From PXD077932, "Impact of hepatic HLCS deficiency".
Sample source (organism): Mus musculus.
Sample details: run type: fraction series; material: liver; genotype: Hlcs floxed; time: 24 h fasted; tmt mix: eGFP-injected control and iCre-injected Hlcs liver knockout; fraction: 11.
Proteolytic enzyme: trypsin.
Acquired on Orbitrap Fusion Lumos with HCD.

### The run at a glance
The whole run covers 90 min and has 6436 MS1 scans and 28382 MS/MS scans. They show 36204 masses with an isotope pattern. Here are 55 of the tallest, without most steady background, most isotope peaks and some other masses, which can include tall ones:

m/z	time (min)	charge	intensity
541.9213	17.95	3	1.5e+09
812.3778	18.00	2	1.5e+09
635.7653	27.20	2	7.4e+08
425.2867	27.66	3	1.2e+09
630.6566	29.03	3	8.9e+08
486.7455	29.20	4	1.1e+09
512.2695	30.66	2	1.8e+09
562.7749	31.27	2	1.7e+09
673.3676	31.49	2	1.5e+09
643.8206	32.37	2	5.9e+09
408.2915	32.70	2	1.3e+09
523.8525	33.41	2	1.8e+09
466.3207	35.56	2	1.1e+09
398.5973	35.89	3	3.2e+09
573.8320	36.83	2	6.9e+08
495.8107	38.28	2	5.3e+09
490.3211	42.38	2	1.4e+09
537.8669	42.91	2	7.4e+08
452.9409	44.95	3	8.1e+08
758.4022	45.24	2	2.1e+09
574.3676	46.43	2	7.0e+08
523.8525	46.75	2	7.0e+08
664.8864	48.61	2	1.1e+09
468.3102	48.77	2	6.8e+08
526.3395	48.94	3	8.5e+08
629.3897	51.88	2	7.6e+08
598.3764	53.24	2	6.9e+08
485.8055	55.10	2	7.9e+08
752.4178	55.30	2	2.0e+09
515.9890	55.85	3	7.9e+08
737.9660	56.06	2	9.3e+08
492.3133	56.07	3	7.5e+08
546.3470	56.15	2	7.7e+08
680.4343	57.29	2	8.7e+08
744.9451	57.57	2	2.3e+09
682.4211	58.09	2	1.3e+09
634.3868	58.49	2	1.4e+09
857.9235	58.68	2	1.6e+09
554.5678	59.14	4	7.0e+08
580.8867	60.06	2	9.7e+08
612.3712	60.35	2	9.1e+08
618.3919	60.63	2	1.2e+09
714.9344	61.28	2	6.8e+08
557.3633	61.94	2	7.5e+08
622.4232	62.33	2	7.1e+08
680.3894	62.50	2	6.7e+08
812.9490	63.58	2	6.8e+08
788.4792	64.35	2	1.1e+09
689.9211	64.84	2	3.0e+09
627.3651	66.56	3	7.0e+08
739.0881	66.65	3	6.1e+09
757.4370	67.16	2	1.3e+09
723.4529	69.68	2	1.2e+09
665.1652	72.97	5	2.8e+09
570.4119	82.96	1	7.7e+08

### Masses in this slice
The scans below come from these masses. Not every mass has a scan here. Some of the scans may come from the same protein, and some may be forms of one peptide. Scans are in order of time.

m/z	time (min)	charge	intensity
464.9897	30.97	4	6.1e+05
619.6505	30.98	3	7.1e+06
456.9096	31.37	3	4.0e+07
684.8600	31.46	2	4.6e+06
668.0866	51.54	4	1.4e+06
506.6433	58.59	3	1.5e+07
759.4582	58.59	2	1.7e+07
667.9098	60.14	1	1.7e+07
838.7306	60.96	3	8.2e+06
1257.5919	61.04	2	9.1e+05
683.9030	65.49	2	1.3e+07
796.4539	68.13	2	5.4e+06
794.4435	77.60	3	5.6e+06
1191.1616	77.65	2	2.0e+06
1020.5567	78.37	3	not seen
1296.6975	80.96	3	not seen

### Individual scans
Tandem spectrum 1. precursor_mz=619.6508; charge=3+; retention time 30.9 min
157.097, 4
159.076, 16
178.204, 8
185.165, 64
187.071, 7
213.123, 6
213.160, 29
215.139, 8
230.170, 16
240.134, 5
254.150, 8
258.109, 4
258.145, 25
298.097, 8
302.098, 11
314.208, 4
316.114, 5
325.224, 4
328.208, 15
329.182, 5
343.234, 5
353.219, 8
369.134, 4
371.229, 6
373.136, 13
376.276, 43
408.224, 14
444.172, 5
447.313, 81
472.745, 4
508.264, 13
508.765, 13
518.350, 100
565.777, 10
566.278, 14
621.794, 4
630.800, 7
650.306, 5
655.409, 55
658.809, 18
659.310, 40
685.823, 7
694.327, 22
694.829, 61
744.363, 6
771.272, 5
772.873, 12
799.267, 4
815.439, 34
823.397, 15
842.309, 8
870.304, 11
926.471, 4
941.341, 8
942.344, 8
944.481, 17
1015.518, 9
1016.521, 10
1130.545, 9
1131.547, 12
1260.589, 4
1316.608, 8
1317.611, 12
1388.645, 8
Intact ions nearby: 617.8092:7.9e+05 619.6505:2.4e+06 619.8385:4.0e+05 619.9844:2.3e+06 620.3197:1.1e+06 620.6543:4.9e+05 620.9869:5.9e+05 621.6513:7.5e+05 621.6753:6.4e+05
Peak labels: 376.276 [y1+] | 447.313 [y2+] | 518.350 [y3+] | 655.409 [y4+] | 328.208 [y4++] | 815.439 [y5+] | 408.224 [y5++] | 944.481 [y6+] | 472.745 [y6++] | 1015.518 [y7+] | 508.264 [y7++] | 1130.545 [y8+] | 565.777 [y8++] | 1316.608 [y10+] | 658.809 [y10++] | 694.327 [y11++] | 213.160 [b2+] | 314.208 [b3+] | 371.229 [b4+] | 926.471 [y6-H2O+] | 353.219 [b4-H2O+] | 185.165 [a2+] | 343.234 [a4+] | 157.097 [int GV] | 159.076 [int TG] | 187.071 [int GE] | 215.139 [int LT] | 240.134 [int TGV-H2O] | 258.109 [int AGE] | 258.145 [int TGV] | 298.097 [int C(cam)H] | 302.098 [int GED] | 316.114 [int EDA] | 329.182 [int TGVA] | 369.134 [int C(cam)HA] | 373.136 [int AGED] | 230.170 [tag ion] | 508.765 [y7++ 13C] | 566.278 [y8++ 13C] | 1016.521 [y7+ 13C] | 1131.547 [y8+ 13C] | 1317.611 [y10+ 13C]
Possible peptides:
1. VLTGVAGEDAEC(cam)HAAK(tmt) [0.99]

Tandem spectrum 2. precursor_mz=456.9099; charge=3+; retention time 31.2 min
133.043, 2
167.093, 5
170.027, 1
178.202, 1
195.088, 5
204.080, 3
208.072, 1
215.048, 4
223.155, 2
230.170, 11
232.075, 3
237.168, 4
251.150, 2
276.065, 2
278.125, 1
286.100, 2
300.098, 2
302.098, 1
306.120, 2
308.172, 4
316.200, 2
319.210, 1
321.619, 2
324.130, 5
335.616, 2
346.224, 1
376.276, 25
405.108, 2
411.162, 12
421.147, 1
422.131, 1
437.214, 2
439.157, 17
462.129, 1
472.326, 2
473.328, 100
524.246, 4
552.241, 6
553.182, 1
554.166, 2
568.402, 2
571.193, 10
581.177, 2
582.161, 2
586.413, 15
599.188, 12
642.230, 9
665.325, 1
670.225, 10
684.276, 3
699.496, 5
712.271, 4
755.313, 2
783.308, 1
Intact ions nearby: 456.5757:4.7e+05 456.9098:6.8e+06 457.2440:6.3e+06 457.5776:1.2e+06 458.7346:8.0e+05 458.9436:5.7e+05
Peak labels: 376.276 [y1+] | 473.328 [y2+] | 237.168 [y2++] | 586.413 [y3+] | 699.496 [y4+] | 232.075 [b2+] | 670.225 [b6+] | 335.616 [b6++] | 783.308 [b7+] | 568.402 [y3-H2O+] | 204.080 [a2+] | 642.230 [a6+] | 755.313 [a7+] | 167.093 [int GH-CO] | 195.088 [int GH] | 223.155 [int HI-CO] | 251.150 [int HI] | 276.065 [int C(cam)D] | 302.098 [int DEG] | 306.120 [int EGH-H2O] | 308.172 [int GHI] | 324.130 [int EGH] | 405.108 [int C(cam)DE] | 437.214 [int EGHI] | 439.157 [int DEGH] | 462.129 [int C(cam)DEG] | 133.043 [imm(C(cam))] | 230.170 [tag ion]
Possible peptides:
1. AC(cam)DEGHIIPK(tmt) [0.99]

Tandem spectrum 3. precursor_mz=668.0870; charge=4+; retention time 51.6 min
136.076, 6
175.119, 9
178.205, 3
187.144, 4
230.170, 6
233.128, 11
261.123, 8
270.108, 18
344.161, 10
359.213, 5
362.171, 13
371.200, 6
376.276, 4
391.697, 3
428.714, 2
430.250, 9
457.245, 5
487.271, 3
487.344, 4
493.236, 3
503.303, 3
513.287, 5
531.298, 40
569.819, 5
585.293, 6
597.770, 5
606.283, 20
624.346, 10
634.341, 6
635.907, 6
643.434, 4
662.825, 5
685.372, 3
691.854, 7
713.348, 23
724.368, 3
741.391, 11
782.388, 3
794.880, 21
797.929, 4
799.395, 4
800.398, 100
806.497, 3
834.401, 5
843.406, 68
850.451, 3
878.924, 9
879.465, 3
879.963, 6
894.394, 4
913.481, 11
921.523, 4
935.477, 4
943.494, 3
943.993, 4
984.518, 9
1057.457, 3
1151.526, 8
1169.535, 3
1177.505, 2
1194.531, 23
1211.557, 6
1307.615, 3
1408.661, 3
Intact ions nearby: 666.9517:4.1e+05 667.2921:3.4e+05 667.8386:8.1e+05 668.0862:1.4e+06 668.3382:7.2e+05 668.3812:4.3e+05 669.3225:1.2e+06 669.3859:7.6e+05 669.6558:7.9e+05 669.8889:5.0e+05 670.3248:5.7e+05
Peak labels: 175.119 [y1+] | 585.293 [y4+] | 741.391 [y5+] | 371.200 [y5++] | 428.714 [y6++] | 493.236 [y7++] | 1211.557 [y9+] | 606.283 [y9++] | 662.825 [y10++] | 713.348 [y11++] | 794.880 [y12++] | 843.406 [y13++] | 878.924 [y14++] | 359.213 [b1+] | 430.250 [b2+] | 531.298 [b3+] | 685.372 [b5+] | 800.398 [b6+] | 913.481 [b7+] | 984.518 [b8+] | 724.368 [y5-NH3+] | 1194.531 [y9-NH3+] | 597.770 [y9-NH3++] | 1307.615 [y10-NH3+] | 1408.661 [y11-NH3+] | 834.401 [y13-H2O++] | 513.287 [b3-H2O+] | 782.388 [b6-H2O+] | 503.303 [a3+] | 233.128 [int PY-CO] | 261.123 [int PY] | 270.108 [int PGD] | 344.161 [int PYT-H2O] | 362.171 [int PYT] | 136.076 [imm(Y)] | 230.170 [tag ion]
Possible peptides:
1. (tmt)-EATPGDIAPYTIPEEDRHC(cam)IR [0.99]

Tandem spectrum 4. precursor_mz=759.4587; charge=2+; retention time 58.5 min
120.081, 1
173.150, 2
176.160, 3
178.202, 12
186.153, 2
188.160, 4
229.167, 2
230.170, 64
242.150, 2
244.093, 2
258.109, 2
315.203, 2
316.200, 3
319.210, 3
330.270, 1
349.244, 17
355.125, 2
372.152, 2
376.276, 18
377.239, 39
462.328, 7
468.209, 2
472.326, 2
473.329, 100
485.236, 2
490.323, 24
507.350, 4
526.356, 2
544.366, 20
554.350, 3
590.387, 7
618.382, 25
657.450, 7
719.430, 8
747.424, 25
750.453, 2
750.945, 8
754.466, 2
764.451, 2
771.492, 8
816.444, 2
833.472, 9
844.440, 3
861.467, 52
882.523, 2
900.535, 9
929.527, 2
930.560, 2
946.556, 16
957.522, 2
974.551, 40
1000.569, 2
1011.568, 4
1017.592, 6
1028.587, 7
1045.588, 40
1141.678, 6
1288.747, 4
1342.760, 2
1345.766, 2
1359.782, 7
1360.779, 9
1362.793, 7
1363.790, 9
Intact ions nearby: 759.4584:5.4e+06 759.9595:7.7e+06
Peak labels: 376.276 [y1+] | 473.329 [y2+] | 544.366 [y3+] | 657.450 [y4+] | 771.492 [y5+] | 900.535 [y6+] | 1028.587 [y7+] | 1141.678 [y8+] | 377.239 [b1+] | 490.323 [b2+] | 618.382 [b3+] | 747.424 [b4+] | 861.467 [b5+] | 974.551 [b6+] | 1045.588 [b7+] | 526.356 [y3-H2O+] | 754.466 [y5-NH3+] | 882.523 [y6-H2O+] | 1011.568 [y7-NH3+] | 844.440 [b5-NH3+] | 957.522 [b6-NH3+] | 349.244 [a1+] | 462.328 [a2+] | 590.387 [a3+] | 719.430 [a4+] | 833.472 [a5+] | 946.556 [a6+] | 1017.592 [a7+] | 750.453 [prec-H2O++] | 750.945 [prec-NH3++] | 242.150 [int LQ] | 244.093 [int EN] | 258.109 [int QE] | 372.152 [int QEN] | 485.236 [int LQEN] | 120.081 [imm(F)] | 230.170 [tag ion]
Possible peptides:
1. (tmt)-FLQENLAPK(tmt) [0.99]

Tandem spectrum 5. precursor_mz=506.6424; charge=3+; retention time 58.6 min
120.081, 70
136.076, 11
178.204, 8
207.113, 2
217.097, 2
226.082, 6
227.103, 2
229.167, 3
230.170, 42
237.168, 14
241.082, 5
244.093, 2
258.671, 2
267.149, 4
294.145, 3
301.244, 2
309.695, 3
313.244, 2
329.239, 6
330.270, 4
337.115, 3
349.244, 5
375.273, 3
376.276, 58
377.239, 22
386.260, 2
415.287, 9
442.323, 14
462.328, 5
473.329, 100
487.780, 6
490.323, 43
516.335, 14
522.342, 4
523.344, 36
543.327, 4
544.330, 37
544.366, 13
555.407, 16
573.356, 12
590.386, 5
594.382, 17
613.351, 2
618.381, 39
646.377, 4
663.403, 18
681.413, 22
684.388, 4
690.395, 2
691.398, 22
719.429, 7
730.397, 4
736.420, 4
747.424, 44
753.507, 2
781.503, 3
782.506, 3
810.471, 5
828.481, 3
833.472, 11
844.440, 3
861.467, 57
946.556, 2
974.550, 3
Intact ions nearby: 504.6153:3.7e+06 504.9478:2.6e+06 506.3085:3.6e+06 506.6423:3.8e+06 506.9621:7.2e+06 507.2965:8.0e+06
The same neutral mass as scan 4, at another charge and at about the same time. Shared peaks include that scan's b2+, b3+, b4+, b5+, b6+, y1+, y2+ and y3+.
Peak labels: 376.276 [y1+] | 473.329 [y2+] | 237.168 [y2++] | 544.366 [y3+] | 377.239 [b1+] | 490.323 [b2+] | 618.381 [b3+] | 747.424 [b4+] | 861.467 [b5+] | 974.550 [b6+] | 730.397 [b4-NH3+] | 844.440 [b5-NH3+] | 349.244 [a1+] | 462.328 [a2+] | 590.386 [a3+] | 719.429 [a4+] | 833.472 [a5+] | 946.556 [a6+] | 226.082 [int EN-H2O] | 244.093 [int EN] | 120.081 [imm(F)] | 230.170 [tag ion]
Possible peptides:
1. (tmt)-FLQENLAPK(tmt) [0.99]

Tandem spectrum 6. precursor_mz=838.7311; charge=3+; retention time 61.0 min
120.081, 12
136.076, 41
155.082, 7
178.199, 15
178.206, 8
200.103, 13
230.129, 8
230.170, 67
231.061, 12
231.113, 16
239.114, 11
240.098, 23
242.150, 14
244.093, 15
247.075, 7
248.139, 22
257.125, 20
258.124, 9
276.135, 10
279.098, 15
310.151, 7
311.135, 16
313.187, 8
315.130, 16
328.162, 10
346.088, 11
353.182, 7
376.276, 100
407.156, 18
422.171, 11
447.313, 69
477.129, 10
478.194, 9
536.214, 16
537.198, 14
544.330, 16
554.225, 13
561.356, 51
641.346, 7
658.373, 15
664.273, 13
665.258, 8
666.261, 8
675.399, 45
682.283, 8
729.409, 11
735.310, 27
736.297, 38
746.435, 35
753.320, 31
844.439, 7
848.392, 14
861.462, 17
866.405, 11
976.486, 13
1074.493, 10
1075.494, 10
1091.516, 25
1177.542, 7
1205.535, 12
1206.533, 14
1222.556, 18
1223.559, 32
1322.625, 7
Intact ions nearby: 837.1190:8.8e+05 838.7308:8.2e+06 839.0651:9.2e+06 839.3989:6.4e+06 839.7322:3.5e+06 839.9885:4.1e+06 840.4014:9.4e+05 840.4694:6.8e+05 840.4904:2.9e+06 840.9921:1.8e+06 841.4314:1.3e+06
Peak labels: 376.276 [y1+] | 447.313 [y2+] | 561.356 [y3+] | 675.399 [y4+] | 746.435 [y5+] | 861.462 [y6+] | 976.486 [y7+] | 1091.516 [y8+] | 1222.556 [y9+] | 276.135 [b2+] | 554.225 [b4+] | 682.283 [b5+] | 753.320 [b6+] | 866.405 [b7+] | 544.330 [y3-NH3+] | 658.373 [y4-NH3+] | 729.409 [y5-NH3+] | 844.439 [y6-NH3+] | 1074.493 [y8-NH3+] | 1205.535 [y9-NH3+] | 258.124 [b2-H2O+] | 422.171 [b3-NH3+] | 536.214 [b4-H2O+] | 537.198 [b4-NH3+] | 664.273 [b5-H2O+] | 665.258 [b5-NH3+] | 735.310 [b6-H2O+] | 736.297 [b6-NH3+] | 848.392 [b7-H2O+] | 248.139 [a2+] | 200.103 [int QA] | 231.061 [int DD] | 242.150 [int LQ] | 244.093 [int DQ] | 247.075 [int MD] | 257.125 [int QQ] | 279.098 [int YD] | 313.187 [int QAL] | 315.130 [int DQA] | 328.162 [int QQA] | 346.088 [int DDD] | 407.156 [int YDQ] | 477.129 [int MDDD] | 478.194 [int YDQA] | 120.081 [imm(F)] | 136.076 [imm(Y)] | 230.170 [tag ion] | 1075.494 [y8-NH3+ 13C] | 1206.533 [y9-NH3+ 13C]
Possible peptides:
1. QFYDQALQQAVMDDDANNAK(tmt) [0.99]

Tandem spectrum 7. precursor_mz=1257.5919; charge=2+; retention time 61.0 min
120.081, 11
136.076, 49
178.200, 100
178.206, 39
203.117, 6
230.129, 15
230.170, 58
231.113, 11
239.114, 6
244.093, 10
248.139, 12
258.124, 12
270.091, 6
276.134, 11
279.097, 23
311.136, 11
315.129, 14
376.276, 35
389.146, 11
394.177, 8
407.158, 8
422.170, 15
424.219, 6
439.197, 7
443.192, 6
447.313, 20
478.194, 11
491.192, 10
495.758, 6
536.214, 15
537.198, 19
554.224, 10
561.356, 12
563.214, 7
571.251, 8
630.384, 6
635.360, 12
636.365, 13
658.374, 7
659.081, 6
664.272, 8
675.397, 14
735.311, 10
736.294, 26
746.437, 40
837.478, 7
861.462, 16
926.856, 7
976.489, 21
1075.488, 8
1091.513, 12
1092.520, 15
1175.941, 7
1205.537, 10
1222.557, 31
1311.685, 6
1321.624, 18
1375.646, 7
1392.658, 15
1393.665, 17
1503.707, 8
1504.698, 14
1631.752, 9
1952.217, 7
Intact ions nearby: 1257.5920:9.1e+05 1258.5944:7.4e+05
The same neutral mass as scan 6, in a different charge state and at about the same time. The peaks in common include that scan's y2+, y3+, y4+, y5+, y6+, y7+, y8+ and y9+.
Peak labels: 376.276 [y1+] | 447.313 [y2+] | 561.356 [y3+] | 675.397 [y4+] | 746.437 [y5+] | 861.462 [y6+] | 976.489 [y7+] | 1091.513 [y8+] | 1222.557 [y9+] | 1321.624 [y10+] | 1392.658 [y11+] | 276.134 [b2+] | 439.197 [b3+] | 554.224 [b4+] | 658.374 [y4-NH3+] | 1205.537 [y9-NH3+] | 1375.646 [y11-NH3+] | 1503.707 [y12-NH3+] | 1631.752 [y13-NH3+] | 258.124 [b2-H2O+] | 422.170 [b3-NH3+] | 536.214 [b4-H2O+] | 537.198 [b4-NH3+] | 664.272 [b5-H2O+] | 735.311 [b6-H2O+] | 736.294 [b6-NH3+] | 248.139 [a2+] | 244.093 [int DQ] | 279.097 [int YD] | 315.129 [int DQA] | 407.158 [int YDQ] | 478.194 [int YDQA] | 120.081 [imm(F)] | 136.076 [imm(Y)] | 230.170 [tag ion] | 1092.520 [y8+ 13C] | 1393.665 [y11+ 13C] | 1504.698 [y12-NH3+ 13C]
Possible peptides:
1. QFYDQALQQAVMDDDANNAK(tmt) [0.99]

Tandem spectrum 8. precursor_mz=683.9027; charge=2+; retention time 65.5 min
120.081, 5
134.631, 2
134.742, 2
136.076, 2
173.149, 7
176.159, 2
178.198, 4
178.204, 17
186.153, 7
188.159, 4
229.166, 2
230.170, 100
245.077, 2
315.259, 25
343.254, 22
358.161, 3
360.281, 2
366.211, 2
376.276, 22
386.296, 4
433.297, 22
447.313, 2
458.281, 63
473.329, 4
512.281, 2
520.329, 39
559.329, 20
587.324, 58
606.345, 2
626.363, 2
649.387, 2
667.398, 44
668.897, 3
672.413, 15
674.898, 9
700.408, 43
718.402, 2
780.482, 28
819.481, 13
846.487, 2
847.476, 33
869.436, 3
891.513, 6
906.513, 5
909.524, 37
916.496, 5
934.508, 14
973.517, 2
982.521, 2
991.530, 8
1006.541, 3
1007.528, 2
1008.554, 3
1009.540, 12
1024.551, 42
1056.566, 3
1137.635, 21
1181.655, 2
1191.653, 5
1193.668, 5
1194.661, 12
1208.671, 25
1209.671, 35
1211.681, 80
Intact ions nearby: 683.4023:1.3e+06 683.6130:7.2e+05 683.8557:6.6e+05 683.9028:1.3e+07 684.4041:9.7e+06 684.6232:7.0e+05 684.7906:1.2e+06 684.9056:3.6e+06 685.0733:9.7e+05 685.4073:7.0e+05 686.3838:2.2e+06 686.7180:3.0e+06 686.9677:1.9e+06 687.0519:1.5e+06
Peak labels: 376.276 [y1+] | 433.297 [y2+] | 520.329 [y3+] | 667.398 [y4+] | 780.482 [y5+] | 909.524 [y6+] | 1024.551 [y7+] | 343.254 [b1+] | 458.281 [b2+] | 587.324 [b3+] | 700.408 [b4+] | 847.476 [b5+] | 934.508 [b6+] | 991.530 [b7+] | 649.387 [y4-H2O+] | 891.513 [y6-H2O+] | 1006.541 [y7-H2O+] | 1007.528 [y7-NH3+] | 916.496 [b6-H2O+] | 973.517 [b7-H2O+] | 315.259 [a1+] | 559.329 [a3+] | 672.413 [a4+] | 819.481 [a5+] | 906.513 [a6+] | 674.898 [prec-H2O++] | 245.077 [int DE] | 358.161 [int DEL] | 120.081 [imm(F)] | 230.170 [tag ion]
Possible peptides:
1. (tmt)-IDELFSGK(tmt) [0.99]

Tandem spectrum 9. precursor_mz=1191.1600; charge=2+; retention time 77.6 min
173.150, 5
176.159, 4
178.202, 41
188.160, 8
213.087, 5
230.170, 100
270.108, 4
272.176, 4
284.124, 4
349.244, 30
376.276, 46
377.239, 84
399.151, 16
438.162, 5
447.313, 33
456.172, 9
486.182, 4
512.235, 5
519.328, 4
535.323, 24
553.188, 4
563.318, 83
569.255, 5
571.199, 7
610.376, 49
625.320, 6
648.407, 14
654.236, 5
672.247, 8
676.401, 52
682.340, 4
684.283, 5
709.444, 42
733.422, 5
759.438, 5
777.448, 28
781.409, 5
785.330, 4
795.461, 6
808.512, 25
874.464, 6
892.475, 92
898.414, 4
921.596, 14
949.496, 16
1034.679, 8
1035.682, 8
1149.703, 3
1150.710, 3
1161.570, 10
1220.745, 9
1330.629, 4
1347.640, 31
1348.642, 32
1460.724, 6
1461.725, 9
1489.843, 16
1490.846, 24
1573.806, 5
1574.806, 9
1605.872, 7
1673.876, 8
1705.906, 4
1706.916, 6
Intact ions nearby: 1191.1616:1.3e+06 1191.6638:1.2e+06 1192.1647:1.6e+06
Peak labels: 376.276 [y1+] | 447.313 [y2+] | 610.376 [y3+] | 709.444 [y4+] | 808.512 [y5+] | 921.596 [y6+] | 1034.679 [y7+] | 1149.703 [y8+] | 1220.745 [y9+] | 1489.843 [y12+] | 1705.906 [y14+] | 377.239 [b1+] | 563.318 [b2+] | 676.401 [b3+] | 777.448 [b4+] | 892.475 [b5+] | 949.496 [b6+] | 1161.570 [b8+] | 1347.640 [b10+] | 1460.724 [b11+] | 1573.806 [b12+] | 759.438 [b4-H2O+] | 874.464 [b5-H2O+] | 349.244 [a1+] | 535.323 [a2+] | 648.407 [a3+] | 213.087 [int PD] | 270.108 [int N(deam)GP] | 284.124 [int PDA] | 399.151 [int PDAD] | 512.235 [int PDADI] | 625.320 [int PDADIL] | 230.170 [tag ion] | 1035.682 [y7+ 13C] | 1150.710 [y8+ 13C] | 1348.642 [b10+ 13C] | 1461.725 [b11+ 13C] | 1490.846 [y12+ 13C] | 1706.916 [y14+ 13C]
Possible peptides:
1. (tmt)-FWITN(deam)GPDADILVVYAK(tmt) [0.99]

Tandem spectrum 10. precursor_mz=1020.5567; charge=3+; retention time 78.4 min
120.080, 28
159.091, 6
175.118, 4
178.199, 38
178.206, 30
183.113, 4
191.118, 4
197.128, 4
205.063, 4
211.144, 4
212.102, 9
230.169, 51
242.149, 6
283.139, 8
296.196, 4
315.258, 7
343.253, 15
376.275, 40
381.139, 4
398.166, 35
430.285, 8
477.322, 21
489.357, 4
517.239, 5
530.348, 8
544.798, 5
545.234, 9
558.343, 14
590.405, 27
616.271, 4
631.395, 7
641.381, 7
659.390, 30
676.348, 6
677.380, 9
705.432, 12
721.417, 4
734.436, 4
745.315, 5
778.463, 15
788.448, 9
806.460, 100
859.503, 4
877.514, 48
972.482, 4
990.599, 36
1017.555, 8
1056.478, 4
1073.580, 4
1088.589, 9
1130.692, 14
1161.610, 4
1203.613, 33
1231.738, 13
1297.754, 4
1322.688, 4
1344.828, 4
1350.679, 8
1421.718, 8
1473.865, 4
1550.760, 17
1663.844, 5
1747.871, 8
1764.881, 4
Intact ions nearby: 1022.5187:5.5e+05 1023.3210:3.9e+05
Peak labels: no assignments
Possible peptides: none found

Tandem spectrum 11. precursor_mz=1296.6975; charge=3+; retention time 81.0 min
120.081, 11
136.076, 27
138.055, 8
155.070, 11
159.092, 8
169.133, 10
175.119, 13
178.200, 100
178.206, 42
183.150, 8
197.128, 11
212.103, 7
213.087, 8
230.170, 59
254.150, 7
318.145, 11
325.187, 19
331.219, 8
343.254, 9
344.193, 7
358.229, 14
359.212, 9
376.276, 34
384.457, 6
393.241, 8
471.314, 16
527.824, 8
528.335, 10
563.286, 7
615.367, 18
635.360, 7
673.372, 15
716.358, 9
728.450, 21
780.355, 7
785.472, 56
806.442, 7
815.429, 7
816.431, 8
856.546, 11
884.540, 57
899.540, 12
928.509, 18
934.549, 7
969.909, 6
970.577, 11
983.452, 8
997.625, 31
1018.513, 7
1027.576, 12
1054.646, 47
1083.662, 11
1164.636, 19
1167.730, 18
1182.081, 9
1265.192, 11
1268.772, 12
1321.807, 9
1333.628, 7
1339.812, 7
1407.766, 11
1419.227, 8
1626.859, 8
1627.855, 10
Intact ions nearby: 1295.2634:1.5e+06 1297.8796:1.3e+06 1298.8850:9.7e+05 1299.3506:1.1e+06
Peak labels: 175.119 [y1+] | 780.355 [y6+] | 358.229 [b1+] | 471.314 [b2+] | 528.335 [b3+] | 615.367 [b4+] | 728.450 [b5+] | 785.472 [b6+] | 884.540 [b7+] | 997.625 [b8+] | 1054.646 [b9+] | 1167.730 [b10+] | 1268.772 [b11+] | 1339.812 [b12+] | 716.358 [y6-CH4SO+] | 815.429 [y7-CH4SO+] | 928.509 [y8-CH4SO+] | 1027.576 [y9-CH4SO+] | 1164.636 [y10-CH4SO+] | 1626.859 [y14-CH4SO+] | 1321.807 [b12-H2O+] | 856.546 [a7+] | 325.187 [int PVQ] | 136.076 [imm(Y)] | 230.170 [tag ion] | 1627.855 [y14-CH4SO+ 13C]
Possible peptides:
1. (tmt)-QLGSLGVLGITAPVQYGGSGLGYLEHVLVM(ox)EEISR [0.90]
Likely co-fragmented peptide: (tmt)-SLQDIIAILGM(ox)DELSEEDK(tmt), charge 2, m/z 1297.19; its peaks: 376.276 [y1+] | 673.372 [b4+] | 899.540 [b6+] | 970.577 [b7+] | 1083.662 [b8+]

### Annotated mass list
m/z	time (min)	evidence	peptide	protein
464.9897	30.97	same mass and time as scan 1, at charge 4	VLTGVAGEDAEC(cam)HAAK(tmt)	Ipo7
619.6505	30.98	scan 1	VLTGVAGEDAEC(cam)HAAK(tmt)	Ipo7
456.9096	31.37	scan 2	AC(cam)DEGHIIPK(tmt)	Ivd
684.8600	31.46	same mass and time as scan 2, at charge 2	AC(cam)DEGHIIPK(tmt)	Ivd
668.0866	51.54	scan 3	(tmt)-EATPGDIAPYTIPEEDRHC(cam)IR	Ipo7
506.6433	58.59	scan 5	(tmt)-FLQENLAPK(tmt)	Ivd
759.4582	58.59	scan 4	(tmt)-FLQENLAPK(tmt)	Ivd
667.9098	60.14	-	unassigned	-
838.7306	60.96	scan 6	QFYDQALQQAVMDDDANNAK(tmt)	Cd81
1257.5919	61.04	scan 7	QFYDQALQQAVMDDDANNAK(tmt)	Cd81
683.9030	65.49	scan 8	(tmt)-IDELFSGK(tmt)	Cd81
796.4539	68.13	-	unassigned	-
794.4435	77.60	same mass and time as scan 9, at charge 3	(tmt)-FWITN(deam)GPDADILVVYAK(tmt)	Ivd
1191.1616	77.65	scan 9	(tmt)-FWITN(deam)GPDADILVVYAK(tmt)	Ivd
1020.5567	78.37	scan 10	unassigned	-
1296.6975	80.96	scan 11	(tmt)-QLGSLGVLGITAPVQYGGSGLGYLEHVLVM(ox)EEISR	Ivd

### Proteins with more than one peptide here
- Scans 1 and 3: 2 peptides of Importin-7 (Ipo7, Q9EPL8). These scans cover residues 72-92 and 725-740 of its 1038 residues.
- Scans 2, 4, 5, 9 and 11: 4 peptides of Isovaleryl-CoA dehydrogenase, mitochondrial (Ivd, Q9JHI5). These scans cover residues 57-65, 84-118, 195-211 and 347-356 of its 424 residues.
- Scans 6, 7 and 8: 2 peptides of CD81 antigen (Cd81, P35762). These scans cover residues 125-144 and 194-201 of its 236 residues.